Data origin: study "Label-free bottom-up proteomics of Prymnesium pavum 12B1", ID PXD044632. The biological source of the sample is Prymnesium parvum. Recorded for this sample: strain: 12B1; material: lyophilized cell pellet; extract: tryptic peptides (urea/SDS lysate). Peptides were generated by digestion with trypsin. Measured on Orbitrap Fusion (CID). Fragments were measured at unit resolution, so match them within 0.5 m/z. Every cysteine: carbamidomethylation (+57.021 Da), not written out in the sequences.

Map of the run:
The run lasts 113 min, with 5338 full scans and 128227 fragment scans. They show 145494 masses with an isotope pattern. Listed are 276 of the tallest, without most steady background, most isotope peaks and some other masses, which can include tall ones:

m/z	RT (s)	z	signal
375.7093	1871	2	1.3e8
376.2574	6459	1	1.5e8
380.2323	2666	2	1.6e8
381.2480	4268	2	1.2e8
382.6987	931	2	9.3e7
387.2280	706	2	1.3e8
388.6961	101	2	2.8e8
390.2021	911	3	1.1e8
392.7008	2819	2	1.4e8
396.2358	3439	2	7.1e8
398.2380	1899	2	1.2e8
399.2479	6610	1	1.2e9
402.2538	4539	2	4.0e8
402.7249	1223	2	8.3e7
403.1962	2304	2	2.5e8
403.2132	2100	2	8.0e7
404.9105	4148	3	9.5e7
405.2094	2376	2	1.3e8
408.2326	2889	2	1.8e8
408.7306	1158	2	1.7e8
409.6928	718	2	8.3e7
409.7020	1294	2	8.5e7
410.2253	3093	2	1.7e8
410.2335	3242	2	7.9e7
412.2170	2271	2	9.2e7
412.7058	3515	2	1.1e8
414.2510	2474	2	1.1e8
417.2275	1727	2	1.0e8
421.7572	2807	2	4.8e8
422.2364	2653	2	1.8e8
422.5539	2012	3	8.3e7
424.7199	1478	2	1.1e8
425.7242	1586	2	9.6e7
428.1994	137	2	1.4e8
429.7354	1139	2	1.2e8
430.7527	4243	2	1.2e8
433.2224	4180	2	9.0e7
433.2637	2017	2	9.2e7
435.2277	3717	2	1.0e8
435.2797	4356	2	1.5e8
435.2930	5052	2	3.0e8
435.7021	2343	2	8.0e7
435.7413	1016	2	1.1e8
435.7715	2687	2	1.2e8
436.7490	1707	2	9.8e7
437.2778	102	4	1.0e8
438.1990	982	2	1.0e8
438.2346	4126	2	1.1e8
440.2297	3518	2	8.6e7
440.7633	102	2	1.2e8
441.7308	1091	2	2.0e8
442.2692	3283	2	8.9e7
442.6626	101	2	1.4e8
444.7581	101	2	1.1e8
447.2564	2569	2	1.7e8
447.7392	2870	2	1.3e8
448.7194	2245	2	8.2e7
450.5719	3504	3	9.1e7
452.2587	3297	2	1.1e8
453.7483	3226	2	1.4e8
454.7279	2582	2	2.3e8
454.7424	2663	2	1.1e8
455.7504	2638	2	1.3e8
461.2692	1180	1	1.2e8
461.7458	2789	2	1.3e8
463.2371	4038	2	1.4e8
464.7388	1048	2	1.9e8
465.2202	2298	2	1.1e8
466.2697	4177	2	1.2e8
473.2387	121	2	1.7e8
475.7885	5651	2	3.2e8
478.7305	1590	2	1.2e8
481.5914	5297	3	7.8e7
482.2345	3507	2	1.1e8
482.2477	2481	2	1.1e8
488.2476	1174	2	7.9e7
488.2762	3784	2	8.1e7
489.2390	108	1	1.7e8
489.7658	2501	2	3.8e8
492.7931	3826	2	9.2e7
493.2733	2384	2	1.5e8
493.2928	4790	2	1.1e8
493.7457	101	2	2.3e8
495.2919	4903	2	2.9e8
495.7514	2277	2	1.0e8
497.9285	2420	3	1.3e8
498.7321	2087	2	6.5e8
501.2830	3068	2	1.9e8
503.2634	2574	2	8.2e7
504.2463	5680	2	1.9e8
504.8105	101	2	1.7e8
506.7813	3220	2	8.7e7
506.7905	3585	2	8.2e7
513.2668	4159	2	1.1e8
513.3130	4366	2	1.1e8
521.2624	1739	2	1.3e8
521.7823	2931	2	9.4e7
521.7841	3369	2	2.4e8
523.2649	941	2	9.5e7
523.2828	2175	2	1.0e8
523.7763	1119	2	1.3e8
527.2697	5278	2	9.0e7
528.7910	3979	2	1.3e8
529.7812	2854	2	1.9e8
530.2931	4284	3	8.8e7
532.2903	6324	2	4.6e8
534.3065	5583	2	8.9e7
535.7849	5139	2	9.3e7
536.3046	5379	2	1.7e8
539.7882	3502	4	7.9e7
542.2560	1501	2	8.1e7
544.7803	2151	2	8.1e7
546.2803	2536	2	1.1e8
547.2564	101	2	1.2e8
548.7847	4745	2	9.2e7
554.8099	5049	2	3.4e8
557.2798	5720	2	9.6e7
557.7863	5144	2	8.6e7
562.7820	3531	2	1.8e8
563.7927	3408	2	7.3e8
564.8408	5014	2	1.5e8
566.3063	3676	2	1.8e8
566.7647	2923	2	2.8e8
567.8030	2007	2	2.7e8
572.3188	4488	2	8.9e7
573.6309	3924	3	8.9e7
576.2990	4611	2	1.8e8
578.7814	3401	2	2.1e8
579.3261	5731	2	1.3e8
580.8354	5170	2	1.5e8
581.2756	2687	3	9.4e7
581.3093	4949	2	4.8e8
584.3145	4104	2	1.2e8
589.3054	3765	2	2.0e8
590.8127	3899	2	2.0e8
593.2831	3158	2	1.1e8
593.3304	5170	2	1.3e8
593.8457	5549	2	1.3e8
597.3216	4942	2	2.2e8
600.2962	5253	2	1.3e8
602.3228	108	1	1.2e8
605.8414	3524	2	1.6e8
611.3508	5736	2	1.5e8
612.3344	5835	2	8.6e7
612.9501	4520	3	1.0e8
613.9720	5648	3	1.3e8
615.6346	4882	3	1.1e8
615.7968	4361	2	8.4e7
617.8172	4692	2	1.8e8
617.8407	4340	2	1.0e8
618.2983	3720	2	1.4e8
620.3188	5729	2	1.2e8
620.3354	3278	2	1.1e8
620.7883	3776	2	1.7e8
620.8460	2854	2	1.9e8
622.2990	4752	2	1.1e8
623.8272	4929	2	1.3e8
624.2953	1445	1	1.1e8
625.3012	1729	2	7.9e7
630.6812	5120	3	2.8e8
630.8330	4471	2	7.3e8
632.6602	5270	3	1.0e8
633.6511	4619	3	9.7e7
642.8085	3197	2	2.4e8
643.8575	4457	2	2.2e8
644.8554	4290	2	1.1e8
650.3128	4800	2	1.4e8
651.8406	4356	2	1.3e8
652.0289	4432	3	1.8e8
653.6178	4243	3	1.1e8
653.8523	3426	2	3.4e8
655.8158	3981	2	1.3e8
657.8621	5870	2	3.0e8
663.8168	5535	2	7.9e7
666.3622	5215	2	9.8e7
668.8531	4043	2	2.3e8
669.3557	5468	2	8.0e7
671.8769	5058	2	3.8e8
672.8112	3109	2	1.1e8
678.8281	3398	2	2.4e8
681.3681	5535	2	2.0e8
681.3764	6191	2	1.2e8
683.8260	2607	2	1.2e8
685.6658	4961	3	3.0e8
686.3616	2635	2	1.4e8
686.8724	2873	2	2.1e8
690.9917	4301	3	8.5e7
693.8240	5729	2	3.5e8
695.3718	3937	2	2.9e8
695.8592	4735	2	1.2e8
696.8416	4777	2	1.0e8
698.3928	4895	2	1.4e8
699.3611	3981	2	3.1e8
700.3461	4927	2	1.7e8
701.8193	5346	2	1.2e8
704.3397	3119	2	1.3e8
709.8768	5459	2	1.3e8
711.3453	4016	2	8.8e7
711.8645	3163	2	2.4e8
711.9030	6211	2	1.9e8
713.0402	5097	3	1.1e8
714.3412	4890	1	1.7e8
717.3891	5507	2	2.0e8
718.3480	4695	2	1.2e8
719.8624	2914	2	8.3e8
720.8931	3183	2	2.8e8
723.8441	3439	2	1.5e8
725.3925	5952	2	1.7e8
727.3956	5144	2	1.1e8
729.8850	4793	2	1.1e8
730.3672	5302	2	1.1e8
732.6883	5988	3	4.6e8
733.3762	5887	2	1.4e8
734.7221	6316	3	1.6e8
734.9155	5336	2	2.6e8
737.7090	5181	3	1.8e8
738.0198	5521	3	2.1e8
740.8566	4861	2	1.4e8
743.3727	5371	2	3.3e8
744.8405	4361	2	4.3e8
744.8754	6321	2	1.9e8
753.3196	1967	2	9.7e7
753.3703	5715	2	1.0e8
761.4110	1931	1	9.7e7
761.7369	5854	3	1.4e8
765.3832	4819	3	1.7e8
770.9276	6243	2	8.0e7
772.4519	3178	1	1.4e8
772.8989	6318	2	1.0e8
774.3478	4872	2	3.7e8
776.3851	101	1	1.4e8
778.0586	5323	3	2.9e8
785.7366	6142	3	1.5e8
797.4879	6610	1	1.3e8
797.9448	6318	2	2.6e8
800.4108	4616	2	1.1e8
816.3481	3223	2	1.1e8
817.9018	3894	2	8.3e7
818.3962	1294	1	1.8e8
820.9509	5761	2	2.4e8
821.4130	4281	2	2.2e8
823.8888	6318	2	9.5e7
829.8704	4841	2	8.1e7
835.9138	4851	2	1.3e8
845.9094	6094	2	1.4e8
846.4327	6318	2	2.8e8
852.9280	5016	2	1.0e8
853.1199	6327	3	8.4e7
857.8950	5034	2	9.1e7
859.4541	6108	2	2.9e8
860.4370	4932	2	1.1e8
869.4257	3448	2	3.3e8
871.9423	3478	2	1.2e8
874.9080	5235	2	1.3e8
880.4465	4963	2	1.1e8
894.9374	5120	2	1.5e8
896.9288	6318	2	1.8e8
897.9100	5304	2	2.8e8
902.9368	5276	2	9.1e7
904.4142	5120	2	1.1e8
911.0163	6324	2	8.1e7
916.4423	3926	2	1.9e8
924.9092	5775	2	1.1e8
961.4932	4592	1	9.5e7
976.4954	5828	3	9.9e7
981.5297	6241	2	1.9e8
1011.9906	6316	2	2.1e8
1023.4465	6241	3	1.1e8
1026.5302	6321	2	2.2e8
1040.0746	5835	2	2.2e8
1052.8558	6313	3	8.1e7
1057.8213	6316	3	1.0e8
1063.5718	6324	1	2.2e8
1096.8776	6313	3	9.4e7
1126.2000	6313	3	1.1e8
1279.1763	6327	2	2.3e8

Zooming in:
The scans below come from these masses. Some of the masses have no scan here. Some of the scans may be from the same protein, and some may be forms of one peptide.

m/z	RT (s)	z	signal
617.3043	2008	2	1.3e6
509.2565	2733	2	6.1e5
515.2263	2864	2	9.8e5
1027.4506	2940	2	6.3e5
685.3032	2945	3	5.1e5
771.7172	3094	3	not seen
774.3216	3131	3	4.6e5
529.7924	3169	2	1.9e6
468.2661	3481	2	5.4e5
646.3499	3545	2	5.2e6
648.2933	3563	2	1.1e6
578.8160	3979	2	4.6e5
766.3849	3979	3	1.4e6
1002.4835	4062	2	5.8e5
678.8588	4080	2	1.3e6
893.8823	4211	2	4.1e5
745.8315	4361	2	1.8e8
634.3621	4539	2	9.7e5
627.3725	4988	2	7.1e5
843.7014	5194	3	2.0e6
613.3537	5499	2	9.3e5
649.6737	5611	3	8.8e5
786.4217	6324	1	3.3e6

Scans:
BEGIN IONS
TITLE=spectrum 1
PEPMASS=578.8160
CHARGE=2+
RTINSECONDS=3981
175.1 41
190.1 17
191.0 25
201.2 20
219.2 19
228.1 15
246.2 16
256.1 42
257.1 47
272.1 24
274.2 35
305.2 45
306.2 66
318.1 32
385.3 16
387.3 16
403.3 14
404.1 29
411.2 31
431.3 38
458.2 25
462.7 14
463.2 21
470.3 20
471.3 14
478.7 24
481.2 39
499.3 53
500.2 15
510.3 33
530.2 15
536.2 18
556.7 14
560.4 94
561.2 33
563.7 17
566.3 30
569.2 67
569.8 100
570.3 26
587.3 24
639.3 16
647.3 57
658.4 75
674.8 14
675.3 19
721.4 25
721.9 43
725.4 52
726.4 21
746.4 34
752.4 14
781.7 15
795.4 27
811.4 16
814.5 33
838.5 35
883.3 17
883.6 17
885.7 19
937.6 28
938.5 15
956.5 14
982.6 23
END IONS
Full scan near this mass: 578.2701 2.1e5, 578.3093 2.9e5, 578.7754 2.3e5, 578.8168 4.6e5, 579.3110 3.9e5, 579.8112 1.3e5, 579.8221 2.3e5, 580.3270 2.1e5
Identified fragments: 175.1 is y1 +R; 274.2 is y2 +V; 387.3 is y3 +L; 458.2 is y4 +A; 587.3 is y5 +E; 658.4 is y6 +A; 814.5 is y8 +GV; 885.7 is y9 +A; 956.5 is y10 +A; 201.2 is b2 +AE; 272.1 is b3 +A; 499.3 is b6 +AGV; 883.3 is b10; 982.6 is b11 +V; 752.4 is b9-H2O; 569.8 is precursor-H2O++; 500.2 is b6 iso1
Candidate sequences:
#1 AEAAGVAEALVR	0.99
Source protein: Uncharacterized protein (AB1Y20_019156, A0AB34JUC1)

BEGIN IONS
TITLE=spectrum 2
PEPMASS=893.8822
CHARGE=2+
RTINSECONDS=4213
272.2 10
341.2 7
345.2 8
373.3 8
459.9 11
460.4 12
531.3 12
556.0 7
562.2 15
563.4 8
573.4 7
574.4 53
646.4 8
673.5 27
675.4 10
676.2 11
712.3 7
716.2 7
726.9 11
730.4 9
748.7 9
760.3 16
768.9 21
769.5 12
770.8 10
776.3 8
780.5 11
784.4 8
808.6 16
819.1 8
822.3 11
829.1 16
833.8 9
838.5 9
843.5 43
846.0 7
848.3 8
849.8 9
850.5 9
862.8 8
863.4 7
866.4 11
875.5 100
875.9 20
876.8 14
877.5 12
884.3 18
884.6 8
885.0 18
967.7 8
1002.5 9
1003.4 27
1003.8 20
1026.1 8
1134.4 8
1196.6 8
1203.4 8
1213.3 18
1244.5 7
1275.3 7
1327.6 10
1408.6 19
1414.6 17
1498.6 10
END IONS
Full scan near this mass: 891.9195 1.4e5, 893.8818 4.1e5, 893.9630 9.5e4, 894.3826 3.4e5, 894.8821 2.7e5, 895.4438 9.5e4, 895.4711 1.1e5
Identified fragments: 272.2 is y2 +PR; 373.3 is y3 +T; 460.4 is y4 +S; 574.4 is y5 +N; 673.5 is y6 +V; 843.5 is y8 +GL; 1003.4 is y9 +C; 1134.4 is y10 +M; 1408.6 is y12 +CN; 768.9 is y13++ +Q; 850.5 is y14++ +Y; 784.4 is b6; 1213.3 is b10; 1327.6 is b11 +N; 1414.6 is b12 +S; 1196.6 is b10-NH3; 1498.6 is b13-NH3
Candidate sequences:
#1 SYQCNMCGLVNSTPR	0.99
Source protein: Protein transport protein SEC24 (AB1Y20_013428, A0AB34IH90)

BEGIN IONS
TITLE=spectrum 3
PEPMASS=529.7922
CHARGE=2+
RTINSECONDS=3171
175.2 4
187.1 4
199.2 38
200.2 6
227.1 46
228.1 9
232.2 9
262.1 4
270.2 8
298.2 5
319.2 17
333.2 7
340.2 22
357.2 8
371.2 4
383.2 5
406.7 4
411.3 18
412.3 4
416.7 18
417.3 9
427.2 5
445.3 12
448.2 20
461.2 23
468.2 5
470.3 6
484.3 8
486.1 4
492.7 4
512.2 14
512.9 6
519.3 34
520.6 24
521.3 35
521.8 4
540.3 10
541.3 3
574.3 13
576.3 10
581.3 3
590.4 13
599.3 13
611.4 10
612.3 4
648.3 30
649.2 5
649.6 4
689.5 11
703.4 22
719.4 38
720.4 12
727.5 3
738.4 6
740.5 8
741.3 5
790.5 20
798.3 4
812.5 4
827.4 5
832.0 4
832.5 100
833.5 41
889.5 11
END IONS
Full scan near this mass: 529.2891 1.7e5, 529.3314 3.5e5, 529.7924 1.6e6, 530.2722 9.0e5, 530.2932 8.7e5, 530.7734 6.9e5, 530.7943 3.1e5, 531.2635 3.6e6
Identified fragments: 175.2 is y1 +R; 232.2 is y2 +G; 319.2 is y3 +S; 448.2 is y4 +E; 519.3 is y5 +A; 648.3 is y6 +E; 719.4 is y7 +A; 832.5 is y8 +L; 416.7 is y8++; 227.1 is b2 +LI; 340.2 is b3 +L; 411.3 is b4 +A; 540.3 is b5 +E; 611.4 is b6 +A; 740.5 is b7 +E; 827.4 is b8 +S; 199.2 is a2; 520.6 is precursor-H2O++; 412.3 is b4 iso1; 541.3 is b5 iso1; 612.3 is b6 iso1; 649.2 is y6 iso1; 720.4 is y7 iso1; 833.5 is y8 iso1
Candidate sequences:
#1 LILAEAESGR	0.99
Source protein: SecA DEAD-like N-terminal domain-containing protein (AB1Y20_003044, A0AB34J9Q0)

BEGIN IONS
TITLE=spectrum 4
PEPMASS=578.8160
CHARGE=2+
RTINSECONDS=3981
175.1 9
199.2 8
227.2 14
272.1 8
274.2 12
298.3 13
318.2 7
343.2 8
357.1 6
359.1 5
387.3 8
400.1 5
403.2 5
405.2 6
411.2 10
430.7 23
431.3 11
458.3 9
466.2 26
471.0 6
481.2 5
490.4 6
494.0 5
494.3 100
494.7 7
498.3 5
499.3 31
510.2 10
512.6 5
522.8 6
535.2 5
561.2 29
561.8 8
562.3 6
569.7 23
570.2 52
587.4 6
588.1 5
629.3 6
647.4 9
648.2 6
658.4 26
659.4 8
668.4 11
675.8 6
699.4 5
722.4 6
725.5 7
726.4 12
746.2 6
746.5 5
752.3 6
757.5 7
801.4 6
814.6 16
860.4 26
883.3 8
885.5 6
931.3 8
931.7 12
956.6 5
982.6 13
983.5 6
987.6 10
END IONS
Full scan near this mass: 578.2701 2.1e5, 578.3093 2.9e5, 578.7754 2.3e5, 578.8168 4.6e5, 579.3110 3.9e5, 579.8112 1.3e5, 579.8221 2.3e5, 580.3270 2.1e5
Same precursor as scan 1 and at about the same time. Recurring here: that scan's y2, y3, y4, y5, y6, y8, y9 and y10.
Identified fragments: 175.1 is y1 +R; 274.2 is y2 +V; 387.3 is y3 +L; 458.3 is y4 +A; 587.4 is y5 +E; 658.4 is y6 +A; 757.5 is y7 +V; 814.6 is y8 +G; 885.5 is y9 +A; 956.6 is y10 +A; 272.1 is b3 +AEA; 343.2 is b4 +A; 400.1 is b5 +G; 499.3 is b6 +V; 699.4 is b8 +AE; 883.3 is b10 +AL; 982.6 is b11 +V; 481.2 is b6-H2O; 752.3 is b9-H2O; 569.7 is precursor-H2O++; 659.4 is y6 iso1; 983.5 is b11 iso1
Candidate sequences:
#1 AEAAGVAEALVR	0.99
Source protein: Uncharacterized protein (AB1Y20_019156, A0AB34JUC1)

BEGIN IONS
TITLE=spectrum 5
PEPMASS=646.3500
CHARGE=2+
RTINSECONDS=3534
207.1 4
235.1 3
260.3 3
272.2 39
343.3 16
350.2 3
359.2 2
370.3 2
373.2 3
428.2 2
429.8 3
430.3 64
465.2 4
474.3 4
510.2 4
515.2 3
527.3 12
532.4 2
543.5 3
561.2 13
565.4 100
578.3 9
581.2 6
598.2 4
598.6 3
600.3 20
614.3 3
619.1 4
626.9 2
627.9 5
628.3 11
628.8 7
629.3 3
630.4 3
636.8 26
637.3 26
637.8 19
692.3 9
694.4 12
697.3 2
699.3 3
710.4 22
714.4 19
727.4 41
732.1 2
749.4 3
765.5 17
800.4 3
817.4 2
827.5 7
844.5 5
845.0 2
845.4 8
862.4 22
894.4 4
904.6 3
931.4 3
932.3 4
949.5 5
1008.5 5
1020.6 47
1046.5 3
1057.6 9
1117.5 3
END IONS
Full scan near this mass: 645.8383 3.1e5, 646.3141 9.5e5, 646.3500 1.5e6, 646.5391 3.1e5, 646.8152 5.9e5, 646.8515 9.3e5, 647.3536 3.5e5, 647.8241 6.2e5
Identified fragments: 272.2 is y2 +PR; 565.4 is y5 +PPV; 694.4 is y6 +E; 765.5 is y7 +A; 1008.5 is y9 +NE; 561.2 is y10++ +L; 527.3 is b5; 598.2 is b6 +A; 727.4 is b7 +E; 1020.6 is b10 +PPV; 1117.5 is b11 +P; 510.2 is b5-NH3; 581.2 is b6-NH3; 710.4 is b7-NH3; 370.3 is a4; 637.3 is precursor-H2O++
Candidate sequences:
#1 AVLNEAEPPVPR	0.99
Source protein: Methyltransferase domain-containing protein (AB1Y20_014994, A0AB34K033)

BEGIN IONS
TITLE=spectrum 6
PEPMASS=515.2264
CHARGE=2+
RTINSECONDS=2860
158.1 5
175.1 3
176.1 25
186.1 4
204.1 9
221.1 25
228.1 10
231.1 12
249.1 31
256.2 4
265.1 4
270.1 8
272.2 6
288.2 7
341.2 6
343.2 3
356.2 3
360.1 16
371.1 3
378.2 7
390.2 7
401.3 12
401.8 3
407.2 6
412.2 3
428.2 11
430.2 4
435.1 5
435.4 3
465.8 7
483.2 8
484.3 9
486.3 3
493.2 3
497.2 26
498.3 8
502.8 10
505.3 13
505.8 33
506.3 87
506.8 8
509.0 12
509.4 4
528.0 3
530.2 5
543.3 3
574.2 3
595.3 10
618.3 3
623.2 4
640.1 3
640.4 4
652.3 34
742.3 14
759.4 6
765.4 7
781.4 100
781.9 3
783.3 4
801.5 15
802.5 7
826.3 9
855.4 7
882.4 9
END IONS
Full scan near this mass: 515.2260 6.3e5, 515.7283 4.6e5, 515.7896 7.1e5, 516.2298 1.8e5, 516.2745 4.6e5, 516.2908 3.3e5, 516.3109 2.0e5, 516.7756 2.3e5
Identified fragments: 204.1 is y2 +GK; 390.2 is y4 +AD; 505.3 is y5 +D; 652.3 is y6 +F; 781.4 is y7 +E; 882.4 is y8 +T; 249.1 is b2 +FT; 378.2 is b3 +E; 640.4 is b5 +FD; 826.3 is b7 +AD; 186.1 is y2-H2O; 231.1 is b2-H2O; 360.1 is b3-H2O; 221.1 is a2; 497.2 is a4; 855.4 is a8; 506.3 is precursor-H2O++
Candidate sequences:
#1 FTEFDADGK	0.99
Source protein: SecA DEAD-like N-terminal domain-containing protein (AB1Y20_003044, A0AB34J9Q0)

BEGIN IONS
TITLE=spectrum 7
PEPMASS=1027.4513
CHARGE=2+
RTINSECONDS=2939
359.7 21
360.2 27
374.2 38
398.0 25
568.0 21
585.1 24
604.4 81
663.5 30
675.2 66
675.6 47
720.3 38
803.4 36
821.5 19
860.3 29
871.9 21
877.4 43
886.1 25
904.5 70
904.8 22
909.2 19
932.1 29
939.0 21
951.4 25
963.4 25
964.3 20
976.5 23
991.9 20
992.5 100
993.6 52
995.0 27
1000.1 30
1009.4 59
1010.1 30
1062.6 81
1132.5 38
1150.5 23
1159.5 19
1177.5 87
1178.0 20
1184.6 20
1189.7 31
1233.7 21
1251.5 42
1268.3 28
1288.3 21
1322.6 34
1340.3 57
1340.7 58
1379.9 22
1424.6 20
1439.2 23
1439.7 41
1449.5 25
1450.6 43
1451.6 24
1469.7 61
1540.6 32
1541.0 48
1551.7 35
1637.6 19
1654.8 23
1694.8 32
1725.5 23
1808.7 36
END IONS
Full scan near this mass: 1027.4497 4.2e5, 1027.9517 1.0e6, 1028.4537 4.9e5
Identified fragments: 374.2 is y3 +QAR; 604.4 is y5 +TE; 675.2 is y6 +A; 803.4 is y7 +Q; 904.5 is y8 +T; 1062.6 is y10 +SA; 1177.5 is y11 +D; 1340.7 is y12 +Y; 1469.7 is y13 +E; 1541.0 is y14 +A; 1654.8 is y15 +N; 991.9 is y18++ +QEA; 585.1 is b6; 877.4 is b8 +EY; 992.5 is b9 +D; 1150.5 is b11 +SA; 1251.5 is b12 +T; 1450.6 is b14 +QA; 1551.7 is b15 +T; 1808.7 is b17 +EQ; 1159.5 is y11-H2O; 860.3 is b8-NH3; 1132.5 is b11-H2O; 1233.7 is b12-H2O; 993.6 is b9 iso1; 1451.6 is b14 iso1
Candidate sequences:
#1 AQEANAEYDSATQATEQAR	0.99
Source protein: SecA DEAD-like N-terminal domain-containing protein (AB1Y20_003044, A0AB34J9Q0)

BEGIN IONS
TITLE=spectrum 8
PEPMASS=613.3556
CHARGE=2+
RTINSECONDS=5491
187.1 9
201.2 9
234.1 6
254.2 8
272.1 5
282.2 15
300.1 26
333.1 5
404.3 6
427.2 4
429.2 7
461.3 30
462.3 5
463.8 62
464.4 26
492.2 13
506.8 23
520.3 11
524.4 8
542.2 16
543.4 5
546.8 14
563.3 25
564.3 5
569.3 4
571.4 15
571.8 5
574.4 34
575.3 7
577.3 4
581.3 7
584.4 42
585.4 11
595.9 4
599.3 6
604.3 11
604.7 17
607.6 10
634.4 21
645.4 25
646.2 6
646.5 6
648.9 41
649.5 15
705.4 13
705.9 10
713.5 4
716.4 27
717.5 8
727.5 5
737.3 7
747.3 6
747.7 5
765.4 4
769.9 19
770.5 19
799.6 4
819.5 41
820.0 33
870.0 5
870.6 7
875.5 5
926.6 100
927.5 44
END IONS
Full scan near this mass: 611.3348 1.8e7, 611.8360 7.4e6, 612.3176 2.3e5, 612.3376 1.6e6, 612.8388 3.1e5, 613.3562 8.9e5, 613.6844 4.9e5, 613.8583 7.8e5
Identified fragments: 234.1 is y2 +SK; 333.1 is y3 +V; 404.3 is y4 +A; 461.3 is y5 +G; 574.4 is y6 +L; 645.4 is y7 +A; 716.4 is y8 +A; 926.6 is y10 +PL; 463.8 is y10++; 520.3 is y11++ +L; 187.1 is b2 +EG; 300.1 is b3 +L; 581.3 is b6 +PLA; 765.4 is b8 +AL; 282.2 is b3-H2O; 492.2 is b5-H2O; 563.3 is b6-H2O; 634.4 is b7-H2O; 875.5 is b10-H2O; 272.1 is a3; 604.3 is precursor-H2O++; 462.3 is y5 iso1; 564.3 is b6-H2O iso1; 575.3 is y6 iso1; 717.5 is y8 iso1; 927.5 is y10 iso1
Candidate sequences:
#1 EGLPLAALGAVSK	0.99
Source protein: SecA DEAD-like N-terminal domain-containing protein (AB1Y20_003044, A0AB34J9Q0)

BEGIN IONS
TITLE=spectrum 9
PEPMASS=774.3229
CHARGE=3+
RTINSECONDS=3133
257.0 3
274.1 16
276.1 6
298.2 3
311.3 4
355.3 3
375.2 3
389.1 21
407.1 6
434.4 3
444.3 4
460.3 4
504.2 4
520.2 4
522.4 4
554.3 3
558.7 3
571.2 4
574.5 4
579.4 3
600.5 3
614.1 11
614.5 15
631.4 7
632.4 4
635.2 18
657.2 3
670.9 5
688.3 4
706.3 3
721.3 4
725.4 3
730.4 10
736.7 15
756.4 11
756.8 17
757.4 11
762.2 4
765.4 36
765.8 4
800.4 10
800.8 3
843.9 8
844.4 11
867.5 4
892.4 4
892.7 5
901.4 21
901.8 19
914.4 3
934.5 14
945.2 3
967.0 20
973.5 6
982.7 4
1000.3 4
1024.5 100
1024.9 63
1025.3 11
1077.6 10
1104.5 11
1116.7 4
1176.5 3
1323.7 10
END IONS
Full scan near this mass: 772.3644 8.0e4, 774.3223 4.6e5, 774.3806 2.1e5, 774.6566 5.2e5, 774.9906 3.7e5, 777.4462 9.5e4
Identified fragments: 375.2 is y3 +TVR; 504.2 is y4 +E; 730.4 is y6 +PE; 867.5 is y7 +H; 434.4 is y7++; 706.3 is y13++; 756.8 is y14++ +T; 800.4 is y15++ +S; 844.4 is y16++ +S; 901.4 is y17++ +D; 967.0 is y18++ +M; 1104.5 is y20++ +CD; 736.7 is y20+++; 389.1 is b3 +ICD; 520.2 is b4 +M; 635.2 is b5 +D; 274.1 is b2 or y2; 1024.5 is y19++ or b19++
Candidate sequences:
#1 ICDMDSSTAADTADHPEETVR	0.99
Source protein: SecA DEAD-like N-terminal domain-containing protein (AB1Y20_003044, A0AB34J9Q0)

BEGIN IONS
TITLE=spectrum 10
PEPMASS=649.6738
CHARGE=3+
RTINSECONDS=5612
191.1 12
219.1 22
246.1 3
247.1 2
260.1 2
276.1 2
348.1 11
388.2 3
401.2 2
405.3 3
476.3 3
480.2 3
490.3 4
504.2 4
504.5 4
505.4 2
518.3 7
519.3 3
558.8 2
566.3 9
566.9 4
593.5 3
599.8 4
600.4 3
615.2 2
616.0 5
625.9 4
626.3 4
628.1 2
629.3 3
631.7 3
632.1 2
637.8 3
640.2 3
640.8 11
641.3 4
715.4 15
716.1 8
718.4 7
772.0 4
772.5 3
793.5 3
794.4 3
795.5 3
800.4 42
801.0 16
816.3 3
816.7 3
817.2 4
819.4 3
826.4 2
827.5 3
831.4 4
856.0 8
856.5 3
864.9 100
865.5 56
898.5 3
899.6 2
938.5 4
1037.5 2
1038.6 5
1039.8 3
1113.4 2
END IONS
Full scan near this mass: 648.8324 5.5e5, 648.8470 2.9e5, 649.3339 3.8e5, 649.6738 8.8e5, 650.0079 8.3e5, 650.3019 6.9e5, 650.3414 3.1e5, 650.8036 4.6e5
Identified fragments: 276.1 is y2 +EK; 476.3 is y4 +LS; 718.4 is y6 +NQ; 831.4 is y7 +L; 566.3 is y10++ +GDK; 715.4 is y13++ +QAV; 772.0 is y14++ +L; 800.4 is y15++ +G; 864.9 is y16++ +E; 938.5 is y17++ +F; 219.1 is b2 +AF; 348.1 is b3 +E; 405.3 is b4 +G; 518.3 is b5 +L; 816.3 is b8 +QAV; 558.8 is b11++ +GDK; 856.0 is y16-H2O++; 629.3 is b6-NH3; 191.1 is a2; 519.3 is b5 iso1
Candidate sequences:
#1 AFEGLQAVGDKLNQLSEK	0.99
Source protein: SecA DEAD-like N-terminal domain-containing protein (AB1Y20_003044, A0AB34J9Q0)

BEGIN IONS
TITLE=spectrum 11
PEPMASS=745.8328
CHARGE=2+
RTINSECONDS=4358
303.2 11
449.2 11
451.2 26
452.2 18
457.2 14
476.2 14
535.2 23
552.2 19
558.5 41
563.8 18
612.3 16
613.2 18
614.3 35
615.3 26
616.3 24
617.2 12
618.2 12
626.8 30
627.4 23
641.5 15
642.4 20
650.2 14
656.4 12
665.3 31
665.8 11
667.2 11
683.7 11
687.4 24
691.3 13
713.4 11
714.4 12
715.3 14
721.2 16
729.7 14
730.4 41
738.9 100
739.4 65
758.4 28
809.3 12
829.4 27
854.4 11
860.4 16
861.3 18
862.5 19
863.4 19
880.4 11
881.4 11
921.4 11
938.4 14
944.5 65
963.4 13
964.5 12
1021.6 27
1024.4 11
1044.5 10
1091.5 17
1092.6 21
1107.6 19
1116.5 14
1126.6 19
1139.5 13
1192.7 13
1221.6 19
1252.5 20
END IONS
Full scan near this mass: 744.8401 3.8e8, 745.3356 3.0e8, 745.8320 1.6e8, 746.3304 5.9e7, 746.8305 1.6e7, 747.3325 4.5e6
Identified fragments: -
Candidate sequences: unassigned

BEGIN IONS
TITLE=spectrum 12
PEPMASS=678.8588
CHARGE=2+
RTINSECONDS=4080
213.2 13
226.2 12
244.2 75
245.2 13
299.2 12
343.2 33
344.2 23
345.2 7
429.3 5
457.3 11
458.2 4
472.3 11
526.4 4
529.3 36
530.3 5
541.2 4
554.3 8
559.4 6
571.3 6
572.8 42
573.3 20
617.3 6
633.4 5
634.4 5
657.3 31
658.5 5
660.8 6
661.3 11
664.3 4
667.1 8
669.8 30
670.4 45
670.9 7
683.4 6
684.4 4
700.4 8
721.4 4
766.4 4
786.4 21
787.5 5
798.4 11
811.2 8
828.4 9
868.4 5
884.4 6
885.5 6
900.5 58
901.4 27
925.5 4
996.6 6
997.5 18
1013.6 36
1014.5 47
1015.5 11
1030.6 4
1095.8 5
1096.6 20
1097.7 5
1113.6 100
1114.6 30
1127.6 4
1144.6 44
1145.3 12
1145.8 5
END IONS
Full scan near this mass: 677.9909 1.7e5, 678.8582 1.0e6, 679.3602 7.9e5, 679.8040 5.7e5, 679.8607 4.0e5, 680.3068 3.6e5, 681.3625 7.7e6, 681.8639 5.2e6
Identified fragments: 244.2 is y2 +PK; 343.2 is y3 +V; 472.3 is y4 +E; 529.3 is y5 +G; 657.3 is y6 +Q; 786.4 is y7 +E; 900.5 is y8 +N; 1013.6 is y9 +L; 1144.6 is y10 +M; 572.8 is y10++; 213.2 is b2 +VL; 457.3 is b4 +ML; 571.3 is b5 +N; 700.4 is b6 +E; 828.4 is b7 +Q; 885.5 is b8 +G; 1014.5 is b9 +E; 1113.6 is b10 +V; 226.2 is y2-H2O; 1127.6 is y10-NH3; 554.3 is b5-NH3; 683.4 is b6-NH3; 868.4 is b8-NH3; 997.5 is b9-NH3; 1096.6 is b10-NH3; 429.3 is a4; 669.8 is precursor-H2O++; 458.2 is b4 iso1; 530.3 is y5 iso1; 658.5 is y6 iso1; 787.5 is y7 iso1; 901.4 is y8 iso1; 1015.5 is b9 iso1; 1097.7 is b10-NH3 iso1; 1114.6 is b10 iso1
Candidate sequences:
#1 VLMLNEQGEVPK	0.99
Source protein: SecA DEAD-like N-terminal domain-containing protein (AB1Y20_003044, A0AB34J9Q0)

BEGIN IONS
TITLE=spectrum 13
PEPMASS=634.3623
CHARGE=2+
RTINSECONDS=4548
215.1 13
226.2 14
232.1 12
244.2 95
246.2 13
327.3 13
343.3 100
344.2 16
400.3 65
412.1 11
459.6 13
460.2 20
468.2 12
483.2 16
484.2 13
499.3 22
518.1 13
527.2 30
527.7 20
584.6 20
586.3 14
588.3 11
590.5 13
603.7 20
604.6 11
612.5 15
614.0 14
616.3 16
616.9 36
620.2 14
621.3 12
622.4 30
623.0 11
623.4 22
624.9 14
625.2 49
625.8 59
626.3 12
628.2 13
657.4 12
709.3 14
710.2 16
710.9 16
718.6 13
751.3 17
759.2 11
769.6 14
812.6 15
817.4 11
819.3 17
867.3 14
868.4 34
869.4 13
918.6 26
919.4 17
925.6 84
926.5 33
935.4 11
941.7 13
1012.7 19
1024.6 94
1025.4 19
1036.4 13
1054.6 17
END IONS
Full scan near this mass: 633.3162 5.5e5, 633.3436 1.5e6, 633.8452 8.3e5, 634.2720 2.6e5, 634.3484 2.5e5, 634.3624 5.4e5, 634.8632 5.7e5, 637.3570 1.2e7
Identified fragments: 244.2 is y2 +PK; 343.3 is y3 +V; 400.3 is y4 +G; 499.3 is y5 +V; 612.5 is y6 +L; 812.6 is y8 +AE; 941.7 is y9 +E; 1012.7 is y10 +A; 327.3 is b4; 527.2 is b6 +EA; 769.6 is b8 +EL; 868.4 is b9 +V; 925.6 is b10 +G; 1024.6 is b11 +V; 226.2 is y2-H2O; 625.8 is precursor-H2O++; 869.4 is b9 iso1; 926.5 is b10 iso1; 1025.4 is b11 iso1
Candidate sequences:
#1 AAIAEAELVGVPK	0.99
Source protein: SecA DEAD-like N-terminal domain-containing protein (AB1Y20_003044, A0AB34J9Q0)

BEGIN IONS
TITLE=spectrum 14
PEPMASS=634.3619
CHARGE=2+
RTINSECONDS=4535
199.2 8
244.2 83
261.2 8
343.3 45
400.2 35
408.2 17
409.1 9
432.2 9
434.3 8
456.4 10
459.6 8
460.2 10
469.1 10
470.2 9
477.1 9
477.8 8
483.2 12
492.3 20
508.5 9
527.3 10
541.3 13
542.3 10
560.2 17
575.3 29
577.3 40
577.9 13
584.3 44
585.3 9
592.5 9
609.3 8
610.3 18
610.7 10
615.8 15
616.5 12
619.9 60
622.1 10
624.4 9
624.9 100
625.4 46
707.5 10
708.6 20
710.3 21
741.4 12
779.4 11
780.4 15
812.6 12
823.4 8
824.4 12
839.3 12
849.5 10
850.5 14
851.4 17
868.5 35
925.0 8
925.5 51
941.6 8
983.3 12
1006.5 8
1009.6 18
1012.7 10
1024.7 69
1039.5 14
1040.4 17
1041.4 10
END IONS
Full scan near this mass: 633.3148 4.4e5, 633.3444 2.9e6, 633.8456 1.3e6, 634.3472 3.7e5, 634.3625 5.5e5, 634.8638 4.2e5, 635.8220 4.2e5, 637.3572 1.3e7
The same precursor as scan 13 and at about the same time. Shared peaks include scan 13's b10, b11, y2, y3, y4, y8, y9 and y10.
Identified fragments: 244.2 is y2 +PK; 343.3 is y3 +V; 400.2 is y4 +G; 741.4 is y7 +ELV; 812.6 is y8 +A; 941.6 is y9 +E; 1012.7 is y10 +A; 456.4 is b5; 527.3 is b6 +A; 868.5 is b9 +ELV; 925.5 is b10 +G; 1024.7 is b11 +V; 850.5 is b9-H2O; 1006.5 is b11-H2O; 624.9 is precursor-H2O++
Candidate sequences:
#1 AAIAEAELVGVPK	0.99
Source protein: SecA DEAD-like N-terminal domain-containing protein (AB1Y20_003044, A0AB34J9Q0)

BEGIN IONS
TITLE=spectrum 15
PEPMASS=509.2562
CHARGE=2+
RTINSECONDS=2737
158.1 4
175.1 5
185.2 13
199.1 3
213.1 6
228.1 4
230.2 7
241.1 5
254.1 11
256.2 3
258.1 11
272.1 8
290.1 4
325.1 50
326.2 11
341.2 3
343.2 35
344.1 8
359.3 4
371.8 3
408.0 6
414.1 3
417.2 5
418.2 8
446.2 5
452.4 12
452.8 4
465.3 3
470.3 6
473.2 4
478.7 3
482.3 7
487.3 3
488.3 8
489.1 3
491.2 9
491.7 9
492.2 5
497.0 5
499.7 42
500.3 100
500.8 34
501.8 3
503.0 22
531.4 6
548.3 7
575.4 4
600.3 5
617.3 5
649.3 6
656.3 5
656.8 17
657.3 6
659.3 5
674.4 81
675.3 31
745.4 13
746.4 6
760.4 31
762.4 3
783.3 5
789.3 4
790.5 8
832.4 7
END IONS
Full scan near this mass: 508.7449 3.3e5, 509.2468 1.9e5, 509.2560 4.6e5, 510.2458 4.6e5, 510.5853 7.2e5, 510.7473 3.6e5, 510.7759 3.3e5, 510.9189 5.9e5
Identified fragments: 175.1 is y1 +R; 290.1 is y2 +D; 418.2 is y3 +Q; 531.4 is y4 +L; 659.3 is y5 +Q; 760.4 is y6 +T; 258.1 is b2 +WA; 359.3 is b3 +T; 487.3 is b4 +Q; 600.3 is b5 +L; 158.1 is y1-NH3; 272.1 is y2-H2O; 341.2 is b3-H2O; 470.3 is b4-NH3; 230.2 is a2; 500.3 is precursor-H2O++
Candidate sequences:
#1 WATQLQDR	0.99
Source protein: Uncharacterized protein (AB1Y20_019156, A0AB34JUC1)

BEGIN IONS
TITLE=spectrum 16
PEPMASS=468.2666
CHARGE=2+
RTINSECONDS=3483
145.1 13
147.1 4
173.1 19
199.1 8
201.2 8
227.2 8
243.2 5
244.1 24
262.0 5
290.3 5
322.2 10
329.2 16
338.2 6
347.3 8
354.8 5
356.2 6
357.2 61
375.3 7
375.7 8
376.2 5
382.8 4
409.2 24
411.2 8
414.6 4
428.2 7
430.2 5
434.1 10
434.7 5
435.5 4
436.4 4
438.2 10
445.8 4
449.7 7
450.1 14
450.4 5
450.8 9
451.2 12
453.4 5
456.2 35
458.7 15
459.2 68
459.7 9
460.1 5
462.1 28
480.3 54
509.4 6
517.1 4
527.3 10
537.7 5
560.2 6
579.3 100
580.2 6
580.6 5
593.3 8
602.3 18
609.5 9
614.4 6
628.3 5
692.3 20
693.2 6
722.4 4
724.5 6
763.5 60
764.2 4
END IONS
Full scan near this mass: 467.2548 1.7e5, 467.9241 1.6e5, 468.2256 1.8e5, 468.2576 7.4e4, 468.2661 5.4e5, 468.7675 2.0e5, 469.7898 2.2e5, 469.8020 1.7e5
Identified fragments: 322.2 is y2 +FR; 409.2 is y3 +S; 480.3 is y4 +A; 579.3 is y5 +V; 692.3 is y6 +I; 763.5 is y7 +A; 173.1 is b2 +TA; 244.1 is b3 +A; 357.2 is b4 +I; 456.2 is b5 +V; 527.3 is b6 +A; 614.4 is b7 +S; 509.4 is b6-H2O; 145.1 is a2; 329.2 is a4; 459.2 is precursor-H2O++; 580.2 is y5 iso1; 693.2 is y6 iso1
Candidate sequences:
#1 TAAIVASFR	0.99
Source protein: SET domain-containing protein (AB1Y20_003132, A0AB34JB25)

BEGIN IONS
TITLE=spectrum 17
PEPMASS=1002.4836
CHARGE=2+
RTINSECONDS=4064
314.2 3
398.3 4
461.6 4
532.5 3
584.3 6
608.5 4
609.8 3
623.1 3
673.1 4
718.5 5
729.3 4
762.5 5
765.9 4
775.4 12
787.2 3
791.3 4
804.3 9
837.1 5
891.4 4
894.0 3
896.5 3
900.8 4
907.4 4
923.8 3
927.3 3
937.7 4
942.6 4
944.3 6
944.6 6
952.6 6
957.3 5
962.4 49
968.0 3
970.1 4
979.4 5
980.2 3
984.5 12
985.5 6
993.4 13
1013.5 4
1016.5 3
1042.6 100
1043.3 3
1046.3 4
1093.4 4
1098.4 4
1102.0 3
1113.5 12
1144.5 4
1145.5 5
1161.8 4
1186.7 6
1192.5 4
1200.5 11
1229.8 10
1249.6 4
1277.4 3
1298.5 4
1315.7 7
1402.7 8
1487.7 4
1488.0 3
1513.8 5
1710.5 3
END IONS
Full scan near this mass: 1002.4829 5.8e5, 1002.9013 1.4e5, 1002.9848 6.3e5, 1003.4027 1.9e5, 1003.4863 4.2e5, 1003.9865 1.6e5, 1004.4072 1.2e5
Identified fragments: 532.5 is y5; 718.5 is y7 +GE; 775.4 is y8 +G; 1042.6 is y11 +PGL; 1113.5 is y12 +A; 1200.5 is y13 +S; 1402.7 is y15 +SD; 765.9 is y16++ +Q; 804.3 is b8; 891.4 is b9 +S; 962.4 is b10 +A; 1229.8 is b13 +PGL; 1513.8 is y16-NH3; 584.3 is b6-H2O; 1098.4 is b12-H2O; 993.4 is precursor-H2O++
Candidate sequences:
#1 GVSMVQSDSAPGLGGEASQVK	0.99
Source protein: SecA DEAD-like N-terminal domain-containing protein (AB1Y20_003044, A0AB34J9Q0)

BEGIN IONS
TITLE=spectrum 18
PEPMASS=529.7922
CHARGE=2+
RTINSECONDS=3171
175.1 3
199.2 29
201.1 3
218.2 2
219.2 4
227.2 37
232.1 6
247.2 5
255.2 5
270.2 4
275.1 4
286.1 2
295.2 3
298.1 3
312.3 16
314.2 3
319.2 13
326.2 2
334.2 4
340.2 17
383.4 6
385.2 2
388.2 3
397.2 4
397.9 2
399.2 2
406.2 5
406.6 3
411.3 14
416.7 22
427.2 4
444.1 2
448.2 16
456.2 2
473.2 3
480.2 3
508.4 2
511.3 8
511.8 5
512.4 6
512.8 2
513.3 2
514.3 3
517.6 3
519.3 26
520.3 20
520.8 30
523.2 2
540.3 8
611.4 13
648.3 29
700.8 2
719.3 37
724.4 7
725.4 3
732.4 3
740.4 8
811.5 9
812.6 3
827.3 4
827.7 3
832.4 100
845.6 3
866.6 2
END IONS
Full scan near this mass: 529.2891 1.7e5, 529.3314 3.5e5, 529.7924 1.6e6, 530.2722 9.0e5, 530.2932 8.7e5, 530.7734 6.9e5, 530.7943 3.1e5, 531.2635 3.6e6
Same precursor as scan 3 and at about the same time. Shared peaks include scan 3's y2, y3, y4, y5, y6, y7, y8 and y8++.
Identified fragments: 175.1 is y1 +R; 232.1 is y2 +G; 319.2 is y3 +S; 448.2 is y4 +E; 519.3 is y5 +A; 648.3 is y6 +E; 719.3 is y7 +A; 832.4 is y8 +L; 416.7 is y8++; 227.2 is b2 +LI; 340.2 is b3 +L; 411.3 is b4 +A; 540.3 is b5 +E; 611.4 is b6 +A; 740.4 is b7 +E; 199.2 is a2; 312.3 is a3; 383.4 is a4; 520.8 is precursor-H2O++
Candidate sequences:
#1 LILAEAESGR	0.99
Source protein: SecA DEAD-like N-terminal domain-containing protein (AB1Y20_003044, A0AB34J9Q0)

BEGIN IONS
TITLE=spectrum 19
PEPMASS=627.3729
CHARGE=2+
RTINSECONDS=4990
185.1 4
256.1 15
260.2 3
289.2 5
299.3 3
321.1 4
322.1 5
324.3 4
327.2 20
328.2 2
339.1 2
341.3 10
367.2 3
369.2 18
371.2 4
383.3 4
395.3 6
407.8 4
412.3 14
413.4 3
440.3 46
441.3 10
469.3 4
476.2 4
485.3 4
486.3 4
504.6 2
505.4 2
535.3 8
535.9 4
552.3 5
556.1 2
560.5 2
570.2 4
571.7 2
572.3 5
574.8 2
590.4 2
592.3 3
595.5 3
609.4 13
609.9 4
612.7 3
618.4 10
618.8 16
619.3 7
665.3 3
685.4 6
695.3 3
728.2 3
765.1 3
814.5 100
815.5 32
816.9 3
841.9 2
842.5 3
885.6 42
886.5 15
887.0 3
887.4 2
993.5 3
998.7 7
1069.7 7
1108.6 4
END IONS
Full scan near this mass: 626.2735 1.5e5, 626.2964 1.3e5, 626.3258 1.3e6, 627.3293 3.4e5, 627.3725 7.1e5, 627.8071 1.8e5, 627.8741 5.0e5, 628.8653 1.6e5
Identified fragments: 260.2 is y2 +LK; 476.2 is y4 +TD; 814.5 is y7 +PLQ; 407.8 is y7++; 885.6 is y8 +A; 998.7 is y9 +L; 1069.7 is y10 +A; 535.3 is y10++; 185.1 is b2 +LA; 256.1 is b3 +A; 369.2 is b4 +L; 440.3 is b5 +A; 341.3 is a4; 412.3 is a5; 618.4 is precursor-H2O++; 441.3 is b5 iso1; 815.5 is y7 iso1; 886.5 is y8 iso1
Candidate sequences:
#1 LAALAPLQTDLK	0.99
Source protein: Uncharacterized protein (AB1Y20_019156, A0AB34JUC1)

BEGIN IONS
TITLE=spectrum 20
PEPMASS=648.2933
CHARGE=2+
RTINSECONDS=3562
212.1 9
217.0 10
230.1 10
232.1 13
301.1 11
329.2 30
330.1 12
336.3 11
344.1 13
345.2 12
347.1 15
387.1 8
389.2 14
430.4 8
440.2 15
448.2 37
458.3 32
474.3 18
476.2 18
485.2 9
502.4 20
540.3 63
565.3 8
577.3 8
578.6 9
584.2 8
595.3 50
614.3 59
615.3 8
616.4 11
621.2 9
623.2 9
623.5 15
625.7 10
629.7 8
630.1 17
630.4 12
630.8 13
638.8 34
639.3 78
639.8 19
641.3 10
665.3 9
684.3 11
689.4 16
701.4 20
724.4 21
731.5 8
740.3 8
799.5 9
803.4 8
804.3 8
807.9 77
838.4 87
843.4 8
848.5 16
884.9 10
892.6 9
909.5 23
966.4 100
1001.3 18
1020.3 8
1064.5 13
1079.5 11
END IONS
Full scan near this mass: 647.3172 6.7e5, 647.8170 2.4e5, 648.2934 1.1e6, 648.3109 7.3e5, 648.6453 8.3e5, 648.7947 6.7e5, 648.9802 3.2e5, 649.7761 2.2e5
Identified fragments: 232.1 is y2 +GR; 347.1 is y3 +D; 448.2 is y4 +T; 595.3 is y5 +F; 724.4 is y6 +E; 838.4 is y7 +N; 909.5 is y8 +A; 966.4 is y9 +G; 1079.5 is y10 +L; 540.3 is y10++; 217.0 is b2 +TD; 387.1 is b4 +LG; 458.3 is b5 +A; 701.4 is b7 +NE; 848.5 is b8 +F; 1064.5 is b10 +TD; 329.2 is y3-H2O; 577.3 is y5-H2O; 440.2 is b5-H2O; 684.3 is b7-NH3; 639.3 is precursor-H2O++
Candidate sequences:
#1 TDLGANEFTDGR	0.99
Source protein: CobW C-terminal domain-containing protein (AB1Y20_007273, A0AB34IUB9)

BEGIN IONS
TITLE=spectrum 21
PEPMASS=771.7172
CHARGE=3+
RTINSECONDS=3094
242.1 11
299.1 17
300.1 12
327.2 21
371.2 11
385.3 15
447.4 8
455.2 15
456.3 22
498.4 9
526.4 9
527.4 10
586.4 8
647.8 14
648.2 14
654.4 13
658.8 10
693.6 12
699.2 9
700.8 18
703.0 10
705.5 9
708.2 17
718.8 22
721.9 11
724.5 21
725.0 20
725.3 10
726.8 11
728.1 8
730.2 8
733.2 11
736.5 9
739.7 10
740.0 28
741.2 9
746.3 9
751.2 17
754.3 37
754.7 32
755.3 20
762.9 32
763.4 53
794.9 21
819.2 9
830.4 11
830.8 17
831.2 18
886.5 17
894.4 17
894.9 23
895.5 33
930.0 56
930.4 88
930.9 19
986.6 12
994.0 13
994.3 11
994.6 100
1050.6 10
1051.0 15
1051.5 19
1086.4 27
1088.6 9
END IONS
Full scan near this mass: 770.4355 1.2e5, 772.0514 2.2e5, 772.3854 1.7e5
Identified fragments: 794.9 is y15++; 830.4 is y16++ +A; 930.4 is y18++ +AQ; 994.0 is y19++ +Q; 1050.6 is y20++ +L; 1086.4 is y21++ +A; 327.2 is b4; 455.2 is b5 +Q; 526.4 is b6 +A; 654.4 is b7 +Q; 728.1 is y14-H2O++; 894.4 is y17++ or b10-NH3
Candidate sequences:
#1 AAALQAQADAEAANQAM(ox)KPAVEK	0.90
Source protein: SecA DEAD-like N-terminal domain-containing protein (AB1Y20_003044, A0AB34J9Q0)

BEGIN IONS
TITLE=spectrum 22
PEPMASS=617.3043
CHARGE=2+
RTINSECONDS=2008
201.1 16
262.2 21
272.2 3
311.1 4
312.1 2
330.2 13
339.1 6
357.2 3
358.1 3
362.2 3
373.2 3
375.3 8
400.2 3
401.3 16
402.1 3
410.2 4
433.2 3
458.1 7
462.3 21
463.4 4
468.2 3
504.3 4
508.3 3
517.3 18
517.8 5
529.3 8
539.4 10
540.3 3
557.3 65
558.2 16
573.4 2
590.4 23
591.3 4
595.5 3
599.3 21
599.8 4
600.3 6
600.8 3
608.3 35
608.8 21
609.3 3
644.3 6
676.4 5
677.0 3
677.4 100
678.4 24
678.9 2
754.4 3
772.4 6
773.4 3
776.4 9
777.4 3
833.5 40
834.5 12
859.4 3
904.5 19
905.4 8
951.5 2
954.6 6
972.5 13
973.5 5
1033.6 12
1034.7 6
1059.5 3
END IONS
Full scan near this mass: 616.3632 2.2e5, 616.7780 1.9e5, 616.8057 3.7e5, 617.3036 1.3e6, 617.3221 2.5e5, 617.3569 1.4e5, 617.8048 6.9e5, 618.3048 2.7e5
Identified fragments: 262.2 is y2 +SR; 375.3 is y3 +L; 462.3 is y4 +S; 590.4 is y5 +Q; 677.4 is y6 +S; 776.4 is y7 +V; 833.5 is y8 +G; 904.5 is y9 +A; 1033.6 is y10 +E; 517.3 is y10++; 201.1 is b2 +AE; 330.2 is b3 +E; 401.3 is b4 +A; 458.1 is b5 +G; 557.3 is b6 +V; 644.3 is b7 +S; 772.4 is b8 +Q; 859.4 is b9 +S; 972.5 is b10 +L; 1059.5 is b11 +S; 539.4 is b6-H2O; 754.4 is b8-H2O; 954.6 is b10-H2O; 373.2 is a4; 529.3 is a6; 608.3 is precursor-H2O++; 402.1 is b4 iso1; 463.4 is y4 iso1; 540.3 is b6-H2O iso1; 558.2 is b6 iso1; 591.3 is y5 iso1; 678.4 is y6 iso1; 773.4 is b8 iso1; 777.4 is y7 iso1; 834.5 is y8 iso1; 905.4 is y9 iso1; 973.5 is b10 iso1; 1034.7 is y10 iso1
Candidate sequences:
#1 AEEAGVSQSLSR	0.99
Source protein: SecA DEAD-like N-terminal domain-containing protein (AB1Y20_003044, A0AB34J9Q0)

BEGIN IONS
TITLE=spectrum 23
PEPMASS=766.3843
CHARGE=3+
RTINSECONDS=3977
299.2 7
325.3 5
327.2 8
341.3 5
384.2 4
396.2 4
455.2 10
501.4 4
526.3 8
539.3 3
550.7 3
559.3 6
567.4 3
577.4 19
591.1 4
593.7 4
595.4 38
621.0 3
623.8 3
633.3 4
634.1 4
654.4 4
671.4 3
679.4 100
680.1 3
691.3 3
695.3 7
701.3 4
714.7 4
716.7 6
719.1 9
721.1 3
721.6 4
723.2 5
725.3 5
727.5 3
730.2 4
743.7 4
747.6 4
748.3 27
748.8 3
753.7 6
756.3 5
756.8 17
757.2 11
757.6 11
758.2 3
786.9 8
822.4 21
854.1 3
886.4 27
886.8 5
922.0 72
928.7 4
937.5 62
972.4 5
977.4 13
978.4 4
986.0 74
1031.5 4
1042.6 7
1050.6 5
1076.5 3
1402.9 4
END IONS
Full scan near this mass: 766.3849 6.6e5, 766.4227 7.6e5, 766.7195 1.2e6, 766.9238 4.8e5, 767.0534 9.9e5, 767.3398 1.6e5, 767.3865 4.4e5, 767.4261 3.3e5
Relative to scan 21, the neutral mass is about 16.00 Da lighter. Recurring here: that scan's b4, b5 and b6. Shifted by that mass, divided by the ion's charge: that scan's y15++ to 786.9, y18++ to 922.0, y19++ to 986.0, y20++ to 1042.6.
Identified fragments: 671.4 is y6; 501.4 is y9++ +QAM; 593.7 is y11++ +AN; 786.9 is y15++; 886.4 is y17++ +QA; 922.0 is y18++ +A; 986.0 is y19++ +Q; 1042.6 is y20++ +L; 719.1 is y21+++ +A; 327.2 is b4; 455.2 is b5 +Q; 526.3 is b6 +A; 725.3 is b8 +QA; 748.3 is b16++; 822.4 is y16++ or b9-H2O; 977.4 is y19-H2O++ or y19-NH3++
Candidate sequences:
#1 AAALQAQADAEAANQAMKPAVEK	0.90
Source protein: SecA DEAD-like N-terminal domain-containing protein (AB1Y20_003044, A0AB34J9Q0)

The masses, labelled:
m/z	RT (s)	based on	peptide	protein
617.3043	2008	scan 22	AEEAGVSQSLSR	SecA DEAD-like N-terminal domain-containing protein (A0AB34J9Q0)
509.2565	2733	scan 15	WATQLQDR	Uncharacterized protein (A0AB34JUC1)
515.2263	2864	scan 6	FTEFDADGK	SecA DEAD-like N-terminal domain-containing protein (A0AB34J9Q0)
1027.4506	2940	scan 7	AQEANAEYDSATQATEQAR	SecA DEAD-like N-terminal domain-containing protein (A0AB34J9Q0)
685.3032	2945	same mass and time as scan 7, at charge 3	AQEANAEYDSATQATEQAR	SecA DEAD-like N-terminal domain-containing protein (A0AB34J9Q0)
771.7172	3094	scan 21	AAALQAQADAEAANQAM(ox)KPAVEK	SecA DEAD-like N-terminal domain-containing protein (A0AB34J9Q0)
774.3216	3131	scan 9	ICDMDSSTAADTADHPEETVR	SecA DEAD-like N-terminal domain-containing protein (A0AB34J9Q0)
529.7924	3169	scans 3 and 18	LILAEAESGR	SecA DEAD-like N-terminal domain-containing protein (A0AB34J9Q0)
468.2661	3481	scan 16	TAAIVASFR	SET domain-containing protein (A0AB34JB25)
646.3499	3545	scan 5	AVLNEAEPPVPR	Methyltransferase domain-containing protein (A0AB34K033)
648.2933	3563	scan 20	TDLGANEFTDGR	CobW C-terminal domain-containing protein (A0AB34IUB9)
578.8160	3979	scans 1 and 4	AEAAGVAEALVR	Uncharacterized protein (A0AB34JUC1)
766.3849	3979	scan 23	AAALQAQADAEAANQAMKPAVEK	SecA DEAD-like N-terminal domain-containing protein (A0AB34J9Q0)
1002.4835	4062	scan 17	GVSMVQSDSAPGLGGEASQVK	SecA DEAD-like N-terminal domain-containing protein (A0AB34J9Q0)
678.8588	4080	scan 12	VLMLNEQGEVPK	SecA DEAD-like N-terminal domain-containing protein (A0AB34J9Q0)
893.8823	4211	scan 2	SYQCNMCGLVNSTPR	Protein transport protein SEC24 (A0AB34IH90)
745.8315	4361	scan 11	no label	-
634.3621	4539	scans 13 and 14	AAIAEAELVGVPK	SecA DEAD-like N-terminal domain-containing protein (A0AB34J9Q0)
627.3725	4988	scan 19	LAALAPLQTDLK	Uncharacterized protein (A0AB34JUC1)
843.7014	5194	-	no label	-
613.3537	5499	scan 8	EGLPLAALGAVSK	SecA DEAD-like N-terminal domain-containing protein (A0AB34J9Q0)
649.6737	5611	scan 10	AFEGLQAVGDKLNQLSEK	SecA DEAD-like N-terminal domain-containing protein (A0AB34J9Q0)
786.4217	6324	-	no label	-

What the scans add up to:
- Scans 1, 4, 15 and 19: 3 peptides of Uncharacterized protein (AB1Y20_019156, A0AB34JUC1). These scans cover residues 32-43, 401-412 and 994-1001 of its 1278 residues.
- Scans 3, 6, 7, 8, 9, 10, 12, 13, 14, 17, 18, 21, 22 and 23: 11 peptides of SecA DEAD-like N-terminal domain-containing protein (AB1Y20_003044, A0AB34J9Q0). These scans cover residues 251-263, 543-554, 558-567, 740-760, 773-785, 861-883, 888-906, 1424-1444, 2337-2348, 2493-2501 and 2630-2647 of its 2700 residues.